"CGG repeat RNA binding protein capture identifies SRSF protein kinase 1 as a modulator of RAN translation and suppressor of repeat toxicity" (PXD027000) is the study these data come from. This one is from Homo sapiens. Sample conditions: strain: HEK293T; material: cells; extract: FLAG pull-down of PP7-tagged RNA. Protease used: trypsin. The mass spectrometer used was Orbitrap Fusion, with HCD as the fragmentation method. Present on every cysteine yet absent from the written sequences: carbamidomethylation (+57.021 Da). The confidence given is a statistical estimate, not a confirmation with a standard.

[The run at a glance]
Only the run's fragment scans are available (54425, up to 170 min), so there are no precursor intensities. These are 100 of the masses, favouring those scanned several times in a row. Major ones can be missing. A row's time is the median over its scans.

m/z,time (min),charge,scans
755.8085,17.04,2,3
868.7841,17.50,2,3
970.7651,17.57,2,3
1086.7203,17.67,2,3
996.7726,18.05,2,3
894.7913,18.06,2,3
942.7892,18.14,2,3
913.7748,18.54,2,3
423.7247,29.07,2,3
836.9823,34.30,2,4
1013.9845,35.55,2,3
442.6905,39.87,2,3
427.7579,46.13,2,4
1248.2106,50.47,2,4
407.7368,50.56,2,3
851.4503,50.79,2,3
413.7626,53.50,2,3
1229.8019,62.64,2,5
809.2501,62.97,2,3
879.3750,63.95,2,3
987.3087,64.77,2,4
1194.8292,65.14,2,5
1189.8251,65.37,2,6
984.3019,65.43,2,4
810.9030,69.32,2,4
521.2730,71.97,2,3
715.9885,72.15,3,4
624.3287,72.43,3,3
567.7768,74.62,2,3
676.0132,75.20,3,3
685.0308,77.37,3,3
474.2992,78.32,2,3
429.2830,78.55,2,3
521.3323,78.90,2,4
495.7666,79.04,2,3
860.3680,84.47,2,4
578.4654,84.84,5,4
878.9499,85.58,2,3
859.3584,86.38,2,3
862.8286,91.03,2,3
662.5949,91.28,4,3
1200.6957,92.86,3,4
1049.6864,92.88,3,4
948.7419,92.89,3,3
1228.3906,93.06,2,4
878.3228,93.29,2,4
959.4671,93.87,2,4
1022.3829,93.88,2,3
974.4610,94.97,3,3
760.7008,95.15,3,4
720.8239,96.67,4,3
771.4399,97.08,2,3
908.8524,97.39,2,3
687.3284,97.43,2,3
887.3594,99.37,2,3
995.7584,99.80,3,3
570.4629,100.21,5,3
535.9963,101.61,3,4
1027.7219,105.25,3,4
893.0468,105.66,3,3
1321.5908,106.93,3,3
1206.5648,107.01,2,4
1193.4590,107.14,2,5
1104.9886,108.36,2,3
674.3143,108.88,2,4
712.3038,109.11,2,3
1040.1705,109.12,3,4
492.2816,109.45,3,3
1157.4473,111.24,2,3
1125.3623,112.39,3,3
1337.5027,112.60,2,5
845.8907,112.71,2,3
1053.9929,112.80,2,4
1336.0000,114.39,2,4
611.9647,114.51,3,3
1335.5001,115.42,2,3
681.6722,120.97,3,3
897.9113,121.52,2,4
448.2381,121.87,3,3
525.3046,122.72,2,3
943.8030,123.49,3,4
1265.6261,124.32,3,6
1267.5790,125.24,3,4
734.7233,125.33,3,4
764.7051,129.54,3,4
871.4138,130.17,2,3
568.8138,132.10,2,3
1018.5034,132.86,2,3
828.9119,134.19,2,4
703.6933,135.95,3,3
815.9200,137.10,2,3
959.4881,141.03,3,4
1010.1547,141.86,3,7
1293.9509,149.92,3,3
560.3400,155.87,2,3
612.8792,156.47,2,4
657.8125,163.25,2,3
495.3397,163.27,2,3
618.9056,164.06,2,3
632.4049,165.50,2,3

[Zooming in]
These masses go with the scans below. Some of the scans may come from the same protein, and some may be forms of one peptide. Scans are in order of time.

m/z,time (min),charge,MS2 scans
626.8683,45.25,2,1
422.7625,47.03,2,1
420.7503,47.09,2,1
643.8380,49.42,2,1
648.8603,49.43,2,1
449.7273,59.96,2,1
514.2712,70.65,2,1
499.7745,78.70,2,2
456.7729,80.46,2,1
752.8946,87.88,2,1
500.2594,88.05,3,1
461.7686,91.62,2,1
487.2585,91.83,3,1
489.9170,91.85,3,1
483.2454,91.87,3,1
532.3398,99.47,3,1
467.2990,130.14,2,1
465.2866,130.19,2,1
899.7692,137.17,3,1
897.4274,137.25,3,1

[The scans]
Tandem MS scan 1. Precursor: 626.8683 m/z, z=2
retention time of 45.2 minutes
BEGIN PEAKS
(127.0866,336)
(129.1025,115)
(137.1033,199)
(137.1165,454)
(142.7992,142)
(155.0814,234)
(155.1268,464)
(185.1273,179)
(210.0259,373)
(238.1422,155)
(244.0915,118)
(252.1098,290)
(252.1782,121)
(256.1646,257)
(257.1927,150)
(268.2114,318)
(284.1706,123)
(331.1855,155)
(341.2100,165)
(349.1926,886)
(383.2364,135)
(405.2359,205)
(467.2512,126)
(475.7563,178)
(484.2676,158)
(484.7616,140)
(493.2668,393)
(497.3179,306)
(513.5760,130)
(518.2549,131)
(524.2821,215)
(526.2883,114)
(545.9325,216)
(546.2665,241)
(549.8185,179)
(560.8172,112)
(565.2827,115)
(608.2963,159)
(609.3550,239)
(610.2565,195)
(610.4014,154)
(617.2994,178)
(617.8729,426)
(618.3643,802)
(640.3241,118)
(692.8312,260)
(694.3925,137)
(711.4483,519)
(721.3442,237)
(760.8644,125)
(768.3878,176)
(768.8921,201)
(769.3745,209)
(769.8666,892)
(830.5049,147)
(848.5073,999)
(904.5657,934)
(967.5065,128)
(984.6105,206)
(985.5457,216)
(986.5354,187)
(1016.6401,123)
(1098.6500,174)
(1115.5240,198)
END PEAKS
Putative peptide: GPNK(+8.01)HTLTQIK(+8.01)
ID confidence: firm, 99%
Annotated peaks: 127.09 a2; 137.12 y1-H2O; 155.08 b2; 155.13 y1; 268.21 y2; 405.24 b4; 484.27 b9-H2O^2+; 484.76 b9-NH3^2+; 493.27 b9^2+; 497.32 y4; 524.28 b5-H2O; 549.82 b10^2+; 610.40 y5; 617.87 parent-H2O^2+; 618.36 parent-NH3^2+; 711.45 y6; 830.50 y7-H2O; 848.51 y7; 967.51 b9-H2O; 984.61 y8; 1098.65 y9

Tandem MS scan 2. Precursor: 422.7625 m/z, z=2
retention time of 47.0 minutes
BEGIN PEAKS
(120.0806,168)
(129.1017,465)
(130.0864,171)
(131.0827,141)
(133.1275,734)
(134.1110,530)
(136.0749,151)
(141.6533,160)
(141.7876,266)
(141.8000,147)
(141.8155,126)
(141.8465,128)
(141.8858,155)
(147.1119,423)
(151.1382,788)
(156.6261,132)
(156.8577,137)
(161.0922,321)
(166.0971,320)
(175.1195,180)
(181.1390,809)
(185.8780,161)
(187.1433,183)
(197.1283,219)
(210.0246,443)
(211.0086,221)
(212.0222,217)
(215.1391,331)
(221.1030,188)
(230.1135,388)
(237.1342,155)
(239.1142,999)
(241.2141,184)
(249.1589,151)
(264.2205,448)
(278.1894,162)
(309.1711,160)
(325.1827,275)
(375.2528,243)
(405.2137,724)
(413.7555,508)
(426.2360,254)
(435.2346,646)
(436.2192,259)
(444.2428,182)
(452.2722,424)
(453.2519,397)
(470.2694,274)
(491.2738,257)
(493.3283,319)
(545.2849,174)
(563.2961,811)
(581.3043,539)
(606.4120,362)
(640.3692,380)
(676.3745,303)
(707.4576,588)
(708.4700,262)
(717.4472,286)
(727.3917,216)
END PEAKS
Putative peptide: HTLTQIK(+4.03)
ID confidence: firm, 99%
Annotated peaks: 133.13 y1-H2O; 134.11 y1-NH3; 151.14 y1; 221.10 b2-H2O; 239.11 b2; 264.22 y2; 375.25 y3-NH3; 413.76 parent-H2O^2+; 435.23 b4-H2O; 444.24 TLTQ internal; 493.33 y4; 563.30 b5-H2O; 581.30 b5; 606.41 y5; 676.37 b6-H2O; 707.46 y6

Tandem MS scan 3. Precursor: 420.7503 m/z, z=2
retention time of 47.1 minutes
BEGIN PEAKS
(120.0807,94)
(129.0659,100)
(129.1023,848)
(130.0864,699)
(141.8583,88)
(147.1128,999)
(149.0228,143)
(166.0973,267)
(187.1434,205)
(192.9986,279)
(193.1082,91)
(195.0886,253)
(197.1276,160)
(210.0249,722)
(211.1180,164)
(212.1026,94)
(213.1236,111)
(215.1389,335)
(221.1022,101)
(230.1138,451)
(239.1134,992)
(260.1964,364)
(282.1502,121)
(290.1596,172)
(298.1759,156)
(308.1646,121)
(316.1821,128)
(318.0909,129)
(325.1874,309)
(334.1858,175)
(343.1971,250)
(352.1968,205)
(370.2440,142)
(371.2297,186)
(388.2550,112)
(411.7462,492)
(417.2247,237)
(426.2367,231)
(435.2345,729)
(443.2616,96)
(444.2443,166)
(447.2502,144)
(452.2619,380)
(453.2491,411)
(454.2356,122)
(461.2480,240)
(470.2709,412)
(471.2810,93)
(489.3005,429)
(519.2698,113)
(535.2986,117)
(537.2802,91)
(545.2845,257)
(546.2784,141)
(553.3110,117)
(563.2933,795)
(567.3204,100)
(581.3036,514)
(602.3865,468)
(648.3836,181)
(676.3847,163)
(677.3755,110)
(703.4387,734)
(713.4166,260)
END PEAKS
Against scan 2, the neutral mass is about 4.02 Da lighter. The peaks in common include that scan's b2 and b5. Moved by the same mass: that scan's y1 to 147.11, y2 to 260.20, y4 to 489.30, y5 to 602.39, y6 to 703.44.
Putative peptide: HTLTQIK
ID confidence: firm, 99%
Annotated peaks: 129.10 y1-H2O; 130.09 y1-NH3; 147.11 y1; 187.14 TL-CO internal; 197.13 TL-H2O internal; 211.12 a2; 212.10 TQ-H2O internal; 215.14 TL internal; 221.10 b2-H2O; 230.11 TQ internal; 239.11 b2; 260.20 y2; 282.15 b5-H2O^2+; 325.19 LTQ-H2O internal; 334.19 b3-H2O; 343.20 LTQ internal; 352.20 b3; 370.24 y3-H2O; 371.23 y3-NH3; 388.26 y3; 411.75 parent-H2O^2+; 435.23 b4-H2O; 444.24 TLTQ internal; 453.25 b4; 489.30 y4; 553.31 a5; 563.29 b5-H2O; 581.30 b5; 602.39 y5; 703.44 y6

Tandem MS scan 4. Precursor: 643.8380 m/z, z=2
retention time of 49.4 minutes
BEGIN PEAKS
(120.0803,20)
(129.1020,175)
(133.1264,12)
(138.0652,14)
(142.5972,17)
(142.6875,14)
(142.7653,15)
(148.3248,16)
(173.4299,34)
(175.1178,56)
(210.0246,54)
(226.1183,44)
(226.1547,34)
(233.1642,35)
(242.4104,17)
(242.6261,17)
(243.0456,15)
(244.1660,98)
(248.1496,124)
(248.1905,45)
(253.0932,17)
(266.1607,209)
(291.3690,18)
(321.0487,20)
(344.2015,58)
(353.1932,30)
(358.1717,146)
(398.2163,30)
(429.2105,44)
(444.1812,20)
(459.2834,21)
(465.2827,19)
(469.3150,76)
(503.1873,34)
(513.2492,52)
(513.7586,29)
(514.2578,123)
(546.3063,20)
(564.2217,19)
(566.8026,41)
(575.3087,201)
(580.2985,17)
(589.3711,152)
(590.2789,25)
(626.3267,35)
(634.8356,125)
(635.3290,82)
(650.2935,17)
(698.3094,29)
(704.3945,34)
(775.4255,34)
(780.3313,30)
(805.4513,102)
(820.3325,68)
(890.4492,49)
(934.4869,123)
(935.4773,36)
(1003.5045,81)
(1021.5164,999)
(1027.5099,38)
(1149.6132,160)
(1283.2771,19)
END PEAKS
Putative peptide: HKSETDTSLIR
ID confidence: firm, 99%
Annotated peaks: 175.12 y1; 248.15 b2-H2O; 266.16 b2; 353.19 b3; 566.80 y10-NH3^2+; 575.31 y10^2+; 589.37 y5; 634.84 parent-H2O^2+; 635.33 parent-NH3^2+; 698.31 b6; 704.39 y6; 805.45 y7; 934.49 y8; 1003.50 y9-H2O; 1021.52 y9; 1149.61 y10

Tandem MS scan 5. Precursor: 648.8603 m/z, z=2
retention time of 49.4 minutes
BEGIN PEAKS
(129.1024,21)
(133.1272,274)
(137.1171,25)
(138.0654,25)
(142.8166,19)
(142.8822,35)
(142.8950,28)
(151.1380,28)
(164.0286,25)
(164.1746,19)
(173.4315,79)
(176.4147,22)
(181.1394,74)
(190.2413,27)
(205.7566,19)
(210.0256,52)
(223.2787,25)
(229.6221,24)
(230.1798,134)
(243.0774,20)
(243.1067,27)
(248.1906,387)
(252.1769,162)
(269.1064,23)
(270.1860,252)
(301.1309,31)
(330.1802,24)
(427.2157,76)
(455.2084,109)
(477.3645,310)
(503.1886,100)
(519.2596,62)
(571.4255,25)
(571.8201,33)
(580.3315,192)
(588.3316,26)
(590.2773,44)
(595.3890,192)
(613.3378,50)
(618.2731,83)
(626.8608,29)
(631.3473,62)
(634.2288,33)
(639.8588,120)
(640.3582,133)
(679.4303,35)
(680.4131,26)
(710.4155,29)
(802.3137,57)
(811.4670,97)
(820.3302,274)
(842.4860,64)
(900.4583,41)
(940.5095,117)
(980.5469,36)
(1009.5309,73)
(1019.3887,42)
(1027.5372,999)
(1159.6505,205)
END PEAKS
Putative peptide: HK(+4.03)SETDTSLIR(+6.02)
ID confidence: firm, 99%
Annotated peaks: 181.14 y1; 252.18 b2-H2O; 270.19 b2; 571.82 y10-NH3^2+; 580.33 y10^2+; 595.39 y5; 639.86 parent-H2O^2+; 640.36 parent-NH3^2+; 710.42 y6; 811.47 y7; 940.51 y8; 1009.53 y9-H2O; 1027.54 y9; 1159.65 y10

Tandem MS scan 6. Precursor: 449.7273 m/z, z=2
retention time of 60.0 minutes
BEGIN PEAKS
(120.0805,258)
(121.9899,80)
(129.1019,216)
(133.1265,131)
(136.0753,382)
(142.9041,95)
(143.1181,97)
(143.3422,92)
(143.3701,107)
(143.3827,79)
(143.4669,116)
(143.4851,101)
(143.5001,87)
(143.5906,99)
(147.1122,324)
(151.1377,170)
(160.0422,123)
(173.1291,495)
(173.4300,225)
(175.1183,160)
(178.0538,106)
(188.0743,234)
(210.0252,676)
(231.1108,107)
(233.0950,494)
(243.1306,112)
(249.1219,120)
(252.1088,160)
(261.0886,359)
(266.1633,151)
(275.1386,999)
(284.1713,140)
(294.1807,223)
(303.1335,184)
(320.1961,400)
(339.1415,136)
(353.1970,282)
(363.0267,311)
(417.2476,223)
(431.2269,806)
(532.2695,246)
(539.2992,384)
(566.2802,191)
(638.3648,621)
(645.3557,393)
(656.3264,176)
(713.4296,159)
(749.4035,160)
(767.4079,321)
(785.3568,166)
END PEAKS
Putative peptide: MEVSVSDK(+4.03)
ID confidence: firm, 99%
Annotated peaks: 133.13 y1-H2O; 151.14 y1; 233.10 a2; 261.09 b2; 266.16 y2; 353.20 y3; 539.30 y5; 638.36 y6; 749.40 y7-H2O; 767.41 y7

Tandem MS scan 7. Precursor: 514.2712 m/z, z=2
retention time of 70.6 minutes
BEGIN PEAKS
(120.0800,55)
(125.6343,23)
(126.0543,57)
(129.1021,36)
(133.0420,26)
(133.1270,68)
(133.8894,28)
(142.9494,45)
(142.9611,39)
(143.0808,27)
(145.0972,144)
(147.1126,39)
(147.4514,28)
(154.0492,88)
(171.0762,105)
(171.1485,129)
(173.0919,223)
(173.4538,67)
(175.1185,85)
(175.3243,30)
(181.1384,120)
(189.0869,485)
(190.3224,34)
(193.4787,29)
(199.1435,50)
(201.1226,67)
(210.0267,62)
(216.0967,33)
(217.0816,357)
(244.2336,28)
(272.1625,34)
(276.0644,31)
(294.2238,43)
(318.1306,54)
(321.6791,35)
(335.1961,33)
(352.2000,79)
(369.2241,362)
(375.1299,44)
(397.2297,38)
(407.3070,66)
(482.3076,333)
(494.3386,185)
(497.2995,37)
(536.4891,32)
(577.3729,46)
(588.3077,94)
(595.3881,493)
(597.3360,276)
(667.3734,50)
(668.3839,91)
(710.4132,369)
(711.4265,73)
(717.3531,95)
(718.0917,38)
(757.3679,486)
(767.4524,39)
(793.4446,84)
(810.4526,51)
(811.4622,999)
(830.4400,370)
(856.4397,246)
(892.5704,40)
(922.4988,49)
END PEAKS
Against scan 5, the neutral mass is about 269.18 Da lighter. Recurring here: that scan's y1, y5, y6 and y7.
Putative peptide: SETDTSLIR(+6.02)
ID confidence: firm, 99%
Annotated peaks: 181.14 y1; 189.09 a2; 201.12 SL internal; 217.08 b2; 294.22 y2; 318.13 b3; 397.23 y7-H2O^2+; 407.31 y3; 494.34 y4; 577.37 y5-H2O; 595.39 y5; 710.41 y6; 793.44 y7-H2O; 811.46 y7; 922.50 y8-H2O

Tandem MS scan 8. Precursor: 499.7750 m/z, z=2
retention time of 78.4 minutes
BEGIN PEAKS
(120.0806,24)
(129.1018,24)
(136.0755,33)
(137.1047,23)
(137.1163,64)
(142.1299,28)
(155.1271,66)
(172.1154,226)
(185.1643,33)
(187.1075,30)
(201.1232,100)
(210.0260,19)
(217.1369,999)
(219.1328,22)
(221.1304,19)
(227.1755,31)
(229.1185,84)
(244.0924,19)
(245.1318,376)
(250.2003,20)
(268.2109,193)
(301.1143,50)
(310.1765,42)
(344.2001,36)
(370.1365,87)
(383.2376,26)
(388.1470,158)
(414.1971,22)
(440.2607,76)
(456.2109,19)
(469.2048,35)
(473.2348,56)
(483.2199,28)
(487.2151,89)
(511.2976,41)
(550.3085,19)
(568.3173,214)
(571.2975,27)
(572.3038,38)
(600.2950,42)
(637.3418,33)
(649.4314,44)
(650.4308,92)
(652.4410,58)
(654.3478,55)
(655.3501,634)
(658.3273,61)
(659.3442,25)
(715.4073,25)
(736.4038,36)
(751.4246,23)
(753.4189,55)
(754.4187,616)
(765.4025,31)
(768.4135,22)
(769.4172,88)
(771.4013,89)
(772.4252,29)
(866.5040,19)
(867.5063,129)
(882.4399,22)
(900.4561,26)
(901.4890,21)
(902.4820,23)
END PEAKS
Putative peptide: MLVSGAGDIK(+8.01)
ID confidence: firm, 99%
Annotated peaks: 137.12 y1-H2O; 155.13 y1; 187.11 VS internal; 201.12 DI-CO internal; 217.14 a2; 229.12 DI internal; 244.09 AGD internal; 245.13 b2; 250.20 y2-H2O; 268.21 y2; 301.11 GAGD internal; 344.20 b3; 383.24 y3; 440.26 y4; 511.30 y5; 550.31 y6-H2O; 568.32 y6; 637.34 y7-H2O; 655.35 y7; 736.40 y8-H2O; 754.42 y8; 867.51 y9

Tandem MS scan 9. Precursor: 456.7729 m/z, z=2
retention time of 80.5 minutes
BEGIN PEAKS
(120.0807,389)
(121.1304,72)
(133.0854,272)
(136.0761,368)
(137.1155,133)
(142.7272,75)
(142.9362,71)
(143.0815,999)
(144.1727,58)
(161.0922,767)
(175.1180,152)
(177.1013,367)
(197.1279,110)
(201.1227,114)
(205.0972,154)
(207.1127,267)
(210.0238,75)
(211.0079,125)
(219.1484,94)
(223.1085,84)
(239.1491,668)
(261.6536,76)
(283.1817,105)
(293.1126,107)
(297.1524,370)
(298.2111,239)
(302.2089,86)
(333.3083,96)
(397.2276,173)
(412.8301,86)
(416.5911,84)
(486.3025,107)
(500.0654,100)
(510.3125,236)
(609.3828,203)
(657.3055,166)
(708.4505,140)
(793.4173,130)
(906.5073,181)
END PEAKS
Putative peptide: GFVVINQK(+8.01)
ID confidence: firm, 99%
Annotated peaks: 120.08 imm(F); 137.12 y1-H2O; 177.10 a2; 205.10 b2; 283.18 y2; 397.23 y3; 510.31 y4; 609.38 y5; 708.45 y6

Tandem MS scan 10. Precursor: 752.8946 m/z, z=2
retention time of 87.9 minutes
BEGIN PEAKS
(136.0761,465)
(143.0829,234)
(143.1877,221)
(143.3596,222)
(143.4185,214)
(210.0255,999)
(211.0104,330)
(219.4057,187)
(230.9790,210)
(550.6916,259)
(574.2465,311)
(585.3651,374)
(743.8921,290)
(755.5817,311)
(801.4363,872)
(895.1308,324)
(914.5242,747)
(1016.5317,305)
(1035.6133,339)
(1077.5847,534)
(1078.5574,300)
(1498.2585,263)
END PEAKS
Putative peptide: QADLYISEGLHPR(+6.02)
ID confidence: good, 85%
Annotated peaks: 136.08 imm(Y); 574.25 b5-NH3; 585.37 y5; 743.89 parent-H2O^2+; 801.44 y7; 914.52 y8; 1077.58 y9

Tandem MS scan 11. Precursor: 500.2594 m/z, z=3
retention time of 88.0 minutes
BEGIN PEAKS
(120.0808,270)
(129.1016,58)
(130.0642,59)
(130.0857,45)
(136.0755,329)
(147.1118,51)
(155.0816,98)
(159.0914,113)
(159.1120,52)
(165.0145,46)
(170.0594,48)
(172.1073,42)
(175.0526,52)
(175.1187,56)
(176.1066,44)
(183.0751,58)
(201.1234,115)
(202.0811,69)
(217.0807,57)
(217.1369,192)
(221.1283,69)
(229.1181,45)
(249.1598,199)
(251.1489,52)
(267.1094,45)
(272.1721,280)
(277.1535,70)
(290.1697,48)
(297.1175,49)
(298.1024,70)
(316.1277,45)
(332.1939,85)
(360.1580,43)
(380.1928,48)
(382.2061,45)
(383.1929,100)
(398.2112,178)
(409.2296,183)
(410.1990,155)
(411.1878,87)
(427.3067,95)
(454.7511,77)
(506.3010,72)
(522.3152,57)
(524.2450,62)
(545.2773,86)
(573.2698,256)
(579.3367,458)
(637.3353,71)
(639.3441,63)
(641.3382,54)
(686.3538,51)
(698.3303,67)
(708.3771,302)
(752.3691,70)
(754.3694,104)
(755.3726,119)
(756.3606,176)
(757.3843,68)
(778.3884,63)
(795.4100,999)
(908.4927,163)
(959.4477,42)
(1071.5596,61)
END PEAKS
Compared with scan 10, the neutral mass is about 6.02 Da lighter. Moved by the same mass: scan 10's y5 to 579.34, y7 to 795.41, y8 to 908.49, y9 to 1071.56.
Putative peptide: QADLYISEGLHPR
ID confidence: firm, 99%
Annotated peaks: 136.08 imm(Y); 172.11 a2; 175.12 y1; 183.08 b2-NH3; 201.12 IS internal; 217.08 SE internal; 229.12 DL internal; 249.16 LY-CO internal; 251.15 LH internal; 272.17 y2; 277.15 LY internal; 290.17 y5^2+; 297.12 b3-H2O; 298.10 b3-NH3; 398.21 y7^2+; 409.23 y3; 410.20 b4-H2O; 411.19 b4-NH3; 454.75 y8^2+; 522.32 y4; 573.27 b5-H2O; 579.34 y5; 641.34 y11-H2O^2+; 686.35 b6-H2O; 708.38 y6; 778.39 y7-NH3; 795.41 y7; 908.49 y8; 959.45 b9-H2O; 1071.56 y9

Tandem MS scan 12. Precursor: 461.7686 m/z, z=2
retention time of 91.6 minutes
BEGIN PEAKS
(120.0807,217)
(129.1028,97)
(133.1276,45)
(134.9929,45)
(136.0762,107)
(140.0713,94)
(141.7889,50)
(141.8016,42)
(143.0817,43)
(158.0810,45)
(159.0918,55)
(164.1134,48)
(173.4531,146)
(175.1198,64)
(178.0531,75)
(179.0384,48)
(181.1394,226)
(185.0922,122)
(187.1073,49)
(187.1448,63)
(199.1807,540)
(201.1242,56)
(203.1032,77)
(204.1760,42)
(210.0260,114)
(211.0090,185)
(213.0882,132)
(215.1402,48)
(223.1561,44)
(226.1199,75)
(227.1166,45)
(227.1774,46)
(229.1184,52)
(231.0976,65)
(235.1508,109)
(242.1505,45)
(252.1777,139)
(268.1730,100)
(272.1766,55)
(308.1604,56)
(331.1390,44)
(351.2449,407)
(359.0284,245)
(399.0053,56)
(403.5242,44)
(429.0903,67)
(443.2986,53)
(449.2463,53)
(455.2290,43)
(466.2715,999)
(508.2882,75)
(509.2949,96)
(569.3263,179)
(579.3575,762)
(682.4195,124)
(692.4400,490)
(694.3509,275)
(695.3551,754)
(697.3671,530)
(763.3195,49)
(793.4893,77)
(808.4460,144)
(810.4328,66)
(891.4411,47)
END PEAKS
Putative peptide: ETLIDVAR(+6.02)
ID confidence: firm, 99%
Annotated peaks: 164.11 y1-NH3; 181.14 y1; 203.10 a2; 213.09 b2-H2O; 231.10 b2; 235.15 y2-NH3; 252.18 y2; 351.24 y3; 449.25 y4-NH3; 466.27 y4; 579.36 y5; 692.44 y6; 793.49 y7

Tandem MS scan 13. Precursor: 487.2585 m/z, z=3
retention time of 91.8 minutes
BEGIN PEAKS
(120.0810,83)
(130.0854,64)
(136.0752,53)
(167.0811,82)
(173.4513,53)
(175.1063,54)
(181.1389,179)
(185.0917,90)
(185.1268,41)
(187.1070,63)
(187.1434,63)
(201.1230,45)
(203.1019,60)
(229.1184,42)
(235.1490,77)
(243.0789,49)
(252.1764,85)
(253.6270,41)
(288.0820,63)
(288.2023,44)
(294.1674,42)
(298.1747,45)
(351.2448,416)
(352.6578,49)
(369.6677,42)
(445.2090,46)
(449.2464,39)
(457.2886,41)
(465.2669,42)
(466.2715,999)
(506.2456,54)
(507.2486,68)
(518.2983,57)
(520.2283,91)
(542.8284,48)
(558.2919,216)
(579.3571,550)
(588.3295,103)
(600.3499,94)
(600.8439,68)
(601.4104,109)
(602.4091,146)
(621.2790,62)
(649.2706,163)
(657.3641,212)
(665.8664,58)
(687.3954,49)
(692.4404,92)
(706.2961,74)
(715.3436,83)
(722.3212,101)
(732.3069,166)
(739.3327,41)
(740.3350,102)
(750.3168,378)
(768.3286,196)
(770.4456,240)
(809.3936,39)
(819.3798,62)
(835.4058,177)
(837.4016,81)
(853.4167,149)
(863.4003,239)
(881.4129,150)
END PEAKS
Compared with scan 12, the neutral mass is about 537.23 Da heavier. Shared peaks include that scan's y1, y2, y3, y4, y5 and y6. Shifted by that mass: scan 12's b2 to 768.33 (b6 here).
Putative peptide: EMDR(+6.02)ETLIDVAR(+6.02)
ID confidence: firm, 99%
Annotated peaks: 181.14 y1; 201.12 ID-CO internal; 229.12 ID internal; 235.15 y2-NH3; 243.08 b2-H2O; 252.18 y2; 351.24 y3; 449.25 y4-NH3; 466.27 y4; 520.23 b4-H2O; 542.83 y9^2+; 579.36 y5; 649.27 b5-H2O; 665.87 y11^2+; 692.44 y6; 740.34 a6; 750.32 b6-H2O; 768.33 b6; 853.42 a7; 863.40 b7-H2O; 881.41 b7

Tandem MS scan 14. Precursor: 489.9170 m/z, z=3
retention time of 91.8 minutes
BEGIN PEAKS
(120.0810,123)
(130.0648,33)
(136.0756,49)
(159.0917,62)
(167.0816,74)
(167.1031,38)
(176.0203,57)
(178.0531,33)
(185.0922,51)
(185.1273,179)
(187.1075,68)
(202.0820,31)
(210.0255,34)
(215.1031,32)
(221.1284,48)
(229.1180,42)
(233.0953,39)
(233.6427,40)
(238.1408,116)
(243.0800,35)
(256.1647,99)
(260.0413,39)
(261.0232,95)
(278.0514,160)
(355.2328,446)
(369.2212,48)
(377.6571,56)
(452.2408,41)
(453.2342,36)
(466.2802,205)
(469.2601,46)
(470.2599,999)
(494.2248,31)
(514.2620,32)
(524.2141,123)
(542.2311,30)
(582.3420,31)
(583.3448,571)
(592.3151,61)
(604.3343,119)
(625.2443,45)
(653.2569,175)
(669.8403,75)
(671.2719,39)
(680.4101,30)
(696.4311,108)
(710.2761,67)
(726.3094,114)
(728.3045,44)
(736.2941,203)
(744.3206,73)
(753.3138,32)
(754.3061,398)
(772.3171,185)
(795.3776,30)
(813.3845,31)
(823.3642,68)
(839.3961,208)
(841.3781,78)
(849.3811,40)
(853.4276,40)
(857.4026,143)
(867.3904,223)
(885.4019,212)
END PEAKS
Putative peptide: EMDR(+10.01)ETLIDVAR(+10.01)
ID confidence: firm, 99%
Annotated peaks: 185.13 y1; 187.11 DV-CO internal; 215.10 DV internal; 229.12 ID internal; 233.10 a2; 243.08 b2-H2O; 256.16 y2; 355.23 y3; 377.66 b6-H2O^2+; 453.23 y4-NH3; 470.26 y4; 524.21 b4-H2O; 542.23 b4; 583.34 y5; 604.33 y10^2+; 653.26 b5-H2O; 671.27 b5; 696.43 y6; 744.32 a6; 754.31 b6-H2O; 772.32 b6; 857.40 a7; 867.39 b7-H2O; 885.40 b7

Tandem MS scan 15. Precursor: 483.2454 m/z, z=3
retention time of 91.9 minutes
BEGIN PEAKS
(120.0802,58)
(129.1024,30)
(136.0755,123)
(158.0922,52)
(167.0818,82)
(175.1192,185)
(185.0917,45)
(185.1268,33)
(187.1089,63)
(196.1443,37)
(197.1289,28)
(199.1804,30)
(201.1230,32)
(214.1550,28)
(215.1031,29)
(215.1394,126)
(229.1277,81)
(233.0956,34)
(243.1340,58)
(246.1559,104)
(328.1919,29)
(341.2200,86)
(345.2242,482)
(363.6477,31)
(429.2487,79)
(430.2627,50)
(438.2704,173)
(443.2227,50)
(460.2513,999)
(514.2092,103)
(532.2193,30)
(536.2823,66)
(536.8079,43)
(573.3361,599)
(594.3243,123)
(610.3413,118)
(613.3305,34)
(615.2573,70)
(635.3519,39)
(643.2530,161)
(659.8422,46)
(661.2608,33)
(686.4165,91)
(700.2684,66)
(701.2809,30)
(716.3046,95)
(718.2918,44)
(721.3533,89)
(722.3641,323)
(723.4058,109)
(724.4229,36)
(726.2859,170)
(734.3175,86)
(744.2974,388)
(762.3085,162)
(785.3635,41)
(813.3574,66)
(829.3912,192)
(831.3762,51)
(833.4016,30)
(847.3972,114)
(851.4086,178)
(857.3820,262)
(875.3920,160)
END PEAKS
Putative peptide: EMDRETLIDVAR
ID confidence: firm, 99%
Annotated peaks: 158.09 y1-NH3; 175.12 y1; 187.11 DV-CO internal; 197.13 TL-H2O internal; 215.10 DV internal; 215.14 TL internal; 229.13 y2-NH3; 233.10 a2; 246.16 y2; 345.22 y3; 443.22 y4-NH3; 460.25 y4; 514.21 b4-H2O; 532.22 b4; 536.81 y9^2+; 573.34 y5; 594.32 y10^2+; 643.25 b5-H2O; 659.84 y11^2+; 661.26 b5; 686.42 y6; 734.32 a6; 744.30 b6-H2O; 762.31 b6; 847.40 a7; 857.38 b7-H2O; 875.39 b7

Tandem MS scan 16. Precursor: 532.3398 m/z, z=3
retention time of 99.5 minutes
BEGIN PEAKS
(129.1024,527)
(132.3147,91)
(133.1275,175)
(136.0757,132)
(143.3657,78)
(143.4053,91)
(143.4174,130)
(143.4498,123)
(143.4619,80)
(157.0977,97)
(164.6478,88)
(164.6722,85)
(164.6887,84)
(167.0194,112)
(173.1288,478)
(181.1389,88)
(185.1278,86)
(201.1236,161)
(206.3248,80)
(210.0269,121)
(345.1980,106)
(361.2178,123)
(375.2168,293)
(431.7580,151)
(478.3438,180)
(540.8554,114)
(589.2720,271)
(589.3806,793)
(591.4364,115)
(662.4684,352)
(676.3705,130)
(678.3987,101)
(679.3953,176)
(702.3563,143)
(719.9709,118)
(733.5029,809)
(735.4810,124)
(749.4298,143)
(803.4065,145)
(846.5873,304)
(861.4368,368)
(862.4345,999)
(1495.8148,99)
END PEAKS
Putative peptide: GVEK(+4.03)PPHLAALILAR(+6.02)
ID confidence: firm, 99%
Annotated peaks: 129.10 a2; 157.10 b2; 181.14 y1; 185.13 LA internal; 201.12 b4-NH3^2+; 375.22 b7^2+; 431.76 b8^2+; 478.34 y4; 540.86 y10^2+; 589.38 y11^2+; 591.44 y5; 662.47 y6; 719.97 y13^2+; 733.50 y7; 749.43 b7; 846.59 y8

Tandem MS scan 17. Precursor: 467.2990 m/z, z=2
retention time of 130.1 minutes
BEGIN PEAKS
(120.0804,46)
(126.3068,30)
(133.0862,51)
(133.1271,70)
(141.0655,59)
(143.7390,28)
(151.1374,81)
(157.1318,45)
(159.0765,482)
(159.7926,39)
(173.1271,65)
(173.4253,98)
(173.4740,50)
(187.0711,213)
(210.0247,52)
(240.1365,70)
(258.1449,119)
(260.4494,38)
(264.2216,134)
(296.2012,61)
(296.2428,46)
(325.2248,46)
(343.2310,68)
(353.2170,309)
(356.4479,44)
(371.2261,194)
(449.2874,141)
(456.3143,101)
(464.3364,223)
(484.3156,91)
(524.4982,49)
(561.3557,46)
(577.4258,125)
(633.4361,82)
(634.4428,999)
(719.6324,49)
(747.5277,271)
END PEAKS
Putative peptide: DAIGISLLK(+4.03)
ID confidence: firm, 99%
Annotated peaks: 133.13 y1-H2O; 151.14 y1; 159.08 a2; 187.07 b2; 258.14 GIS internal; 264.22 y2; 371.23 IGIS internal; 464.34 y4; 577.43 y5; 634.44 y6; 747.53 y7

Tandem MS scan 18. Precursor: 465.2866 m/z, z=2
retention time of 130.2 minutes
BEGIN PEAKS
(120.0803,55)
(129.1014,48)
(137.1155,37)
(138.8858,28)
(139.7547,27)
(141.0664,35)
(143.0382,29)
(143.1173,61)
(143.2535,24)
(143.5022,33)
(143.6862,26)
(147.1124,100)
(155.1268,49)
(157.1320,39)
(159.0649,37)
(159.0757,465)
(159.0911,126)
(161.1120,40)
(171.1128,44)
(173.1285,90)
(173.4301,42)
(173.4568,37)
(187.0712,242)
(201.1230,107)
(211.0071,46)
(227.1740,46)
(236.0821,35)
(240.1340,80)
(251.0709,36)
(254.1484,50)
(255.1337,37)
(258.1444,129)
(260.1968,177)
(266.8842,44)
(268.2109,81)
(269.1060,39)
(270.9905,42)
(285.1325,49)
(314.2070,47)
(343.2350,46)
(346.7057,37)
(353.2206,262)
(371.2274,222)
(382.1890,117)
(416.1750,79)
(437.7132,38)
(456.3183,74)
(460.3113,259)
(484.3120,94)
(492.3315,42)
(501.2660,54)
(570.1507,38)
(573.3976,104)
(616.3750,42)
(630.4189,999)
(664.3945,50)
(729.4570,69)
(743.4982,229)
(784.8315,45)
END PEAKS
Compared with scan 17, the neutral mass is about 4.02 Da lighter. The peaks in common include scan 17's b2. Moved by the same mass: that scan's y1 to 147.11, y2 to 260.20, y4 to 460.31, y5 to 573.40, y6 to 630.42.
Putative peptide: DAIGISLLK
ID confidence: firm, 99%
Annotated peaks: 129.10 y1-H2O; 143.12 IG-CO internal; 147.11 y1; 159.08 a2; 171.11 IG internal; 173.13 IS-CO internal; 187.07 b2; 201.12 IS internal; 227.17 LL internal; 240.13 GIS-H2O internal; 258.14 GIS internal; 260.20 y2; 314.21 ISL internal; 371.23 IGIS internal; 460.31 y4; 573.40 y5; 630.42 y6; 743.50 y7

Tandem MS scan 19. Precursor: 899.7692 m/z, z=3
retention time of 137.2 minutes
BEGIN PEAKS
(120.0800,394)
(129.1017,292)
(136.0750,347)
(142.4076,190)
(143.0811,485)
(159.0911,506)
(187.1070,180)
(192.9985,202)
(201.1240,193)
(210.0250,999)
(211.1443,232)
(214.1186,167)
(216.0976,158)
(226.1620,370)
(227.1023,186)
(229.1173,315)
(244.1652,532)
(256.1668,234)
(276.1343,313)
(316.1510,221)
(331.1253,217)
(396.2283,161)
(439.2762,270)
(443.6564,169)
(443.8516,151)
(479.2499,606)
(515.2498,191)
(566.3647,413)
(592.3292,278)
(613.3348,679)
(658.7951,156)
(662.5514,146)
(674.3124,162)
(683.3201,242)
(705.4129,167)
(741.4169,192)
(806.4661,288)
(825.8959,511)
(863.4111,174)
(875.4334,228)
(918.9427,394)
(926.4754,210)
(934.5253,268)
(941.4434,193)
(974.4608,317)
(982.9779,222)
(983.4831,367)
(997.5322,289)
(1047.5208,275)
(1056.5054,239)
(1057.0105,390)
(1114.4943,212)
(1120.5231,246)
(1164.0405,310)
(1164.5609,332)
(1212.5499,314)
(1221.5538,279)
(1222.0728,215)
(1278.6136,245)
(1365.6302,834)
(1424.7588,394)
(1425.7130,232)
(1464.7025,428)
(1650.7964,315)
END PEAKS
Putative peptide: AALDSGAFQSVWVSTDHDEIENVAK(+8.01)
ID confidence: firm, 99%
Annotated peaks: 120.08 imm(F); 143.08 b2; 159.09 imm(W); 187.11 SV internal; 201.12 LD-CO internal; 214.12 NV internal; 216.10 QS internal; 226.16 y2; 229.12 LD internal; 256.17 b3; 276.13 FQ internal; 316.15 LDS internal; 331.13 DSGA internal; 439.28 y4; 515.25 b6; 674.31 y12-H2O^2+; 683.32 y12^2+; 825.90 y14^2+; 875.43 y15^2+; 918.94 y16^2+; 974.46 y17-NH3^2+; 982.98 y17^2+; 983.48 y17^2+ M+1; 1047.52 b11; 1056.51 y18^2+; 1057.01 y18^2+ M+1; 1120.52 y20^2+; 1164.04 y21^2+; 1212.55 y22-H2O^2+; 1221.55 y22^2+; 1278.61 y11; 1365.63 y12; 1464.70 y13; 1650.80 y14

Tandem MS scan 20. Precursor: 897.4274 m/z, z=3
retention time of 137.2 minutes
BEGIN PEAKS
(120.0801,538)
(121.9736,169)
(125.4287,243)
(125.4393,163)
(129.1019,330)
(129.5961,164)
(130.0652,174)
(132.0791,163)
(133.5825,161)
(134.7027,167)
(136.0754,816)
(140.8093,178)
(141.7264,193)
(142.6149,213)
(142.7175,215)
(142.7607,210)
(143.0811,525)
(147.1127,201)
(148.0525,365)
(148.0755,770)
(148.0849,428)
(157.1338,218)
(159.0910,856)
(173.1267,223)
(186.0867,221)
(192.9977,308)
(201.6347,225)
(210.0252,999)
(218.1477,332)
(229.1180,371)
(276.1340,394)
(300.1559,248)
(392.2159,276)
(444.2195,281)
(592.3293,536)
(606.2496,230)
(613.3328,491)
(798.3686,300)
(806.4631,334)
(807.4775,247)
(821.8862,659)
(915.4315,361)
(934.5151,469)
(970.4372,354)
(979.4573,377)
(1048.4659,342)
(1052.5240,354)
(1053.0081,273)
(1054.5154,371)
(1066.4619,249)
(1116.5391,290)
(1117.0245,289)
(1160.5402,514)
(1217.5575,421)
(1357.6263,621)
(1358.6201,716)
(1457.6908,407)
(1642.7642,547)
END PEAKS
Compared with scan 19, this peptide measures about 7.03 Da lighter. The peaks in common include that scan's b2. Moved by the same mass, divided by the ion's charge: scan 19's y17^2+ to 979.46, y18^2+ to 1053.01, y20^2+ to 1117.02, y21^2+ to 1160.54.
Putative peptide: AALDSGAFQ(+0.98)SVWVSTDHDEIENVAK
ID confidence: tentative, 50%
Alternatives: AALDSGAFQSVWVSTDHDEIENVAK as its M+1 isotope [speculative, 10%]
A deamidated peptide is hard to tell from a heavier isotope of the unmodified one.
Annotated peaks (first sequence): 120.08 imm(F); 129.10 y1-H2O; 143.08 b2; 147.11 y1; 159.09 imm(W); 218.15 y2; 276.13 GAF internal; 300.16 ALD internal; 821.89 y14^2+; 979.46 y17^2+; 1053.01 y18^2+; 1054.52 y9; 1117.02 y20^2+; 1160.54 y21^2+; 1217.56 b12-NH3; 1357.63 y12; 1358.62 y12 M+1; 1642.76 y14

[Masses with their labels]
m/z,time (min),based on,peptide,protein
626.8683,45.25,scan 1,GPNK(+8.01)HTLTQIK(+8.01),CCT6A
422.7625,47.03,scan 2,HTLTQIK(+4.03),CCT6A
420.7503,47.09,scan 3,HTLTQIK,CCT6A
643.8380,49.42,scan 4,HKSETDTSLIR,CCT6A
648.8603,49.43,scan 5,HK(+4.03)SETDTSLIR(+6.02),CCT6A
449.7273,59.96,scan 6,MEVSVSDK(+4.03),CMAS
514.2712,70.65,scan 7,SETDTSLIR(+6.02),CCT6A
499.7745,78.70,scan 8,MLVSGAGDIK(+8.01),CCT6A (or a close relative)
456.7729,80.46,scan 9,GFVVINQK(+8.01),CCT6A (or a close relative)
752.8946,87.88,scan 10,QADLYISEGLHPR(+6.02),CCT6A (or a close relative)
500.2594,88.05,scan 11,QADLYISEGLHPR,CCT6A (or a close relative)
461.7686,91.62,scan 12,ETLIDVAR(+6.02),CCT6A
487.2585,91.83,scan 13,EMDR(+6.02)ETLIDVAR(+6.02),CCT6A
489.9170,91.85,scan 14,EMDR(+10.01)ETLIDVAR(+10.01),CCT6A
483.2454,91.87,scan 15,EMDRETLIDVAR,CCT6A
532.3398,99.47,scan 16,GVEK(+4.03)PPHLAALILAR(+6.02),CMAS
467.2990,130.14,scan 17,DAIGISLLK(+4.03),CMAS
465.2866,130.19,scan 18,DAIGISLLK,CMAS
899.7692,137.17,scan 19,AALDSGAFQSVWVSTDHDEIENVAK(+8.01),CMAS
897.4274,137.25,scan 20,AALDSGAFQ(+0.98)SVWVSTDHDEIENVAK (uncertain),"CMAS, if the peptide is right"

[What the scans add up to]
- Scans 1, 2, 3, 4, 5, 7, 8, 9, 10, 11, 12, 13, 14 and 15: 9 peptides of T-complex protein 1 subunit zeta (CCT6A, P40227). These scans cover residues 46-55, 105-117, 142-153, 198-208, 288-295 and 378-388 of its 531 residues. 3 of the peptides could also come from a close relative.
- Scans 6, 16, 17, 18 and 19: 4 peptides of N-acylneuraminate cytidylyltransferase (CMAS, Q8NFW8). These scans cover residues 38-52, 78-102, 307-315 and 343-350 of its 434 residues. Scan 20 may belong here too.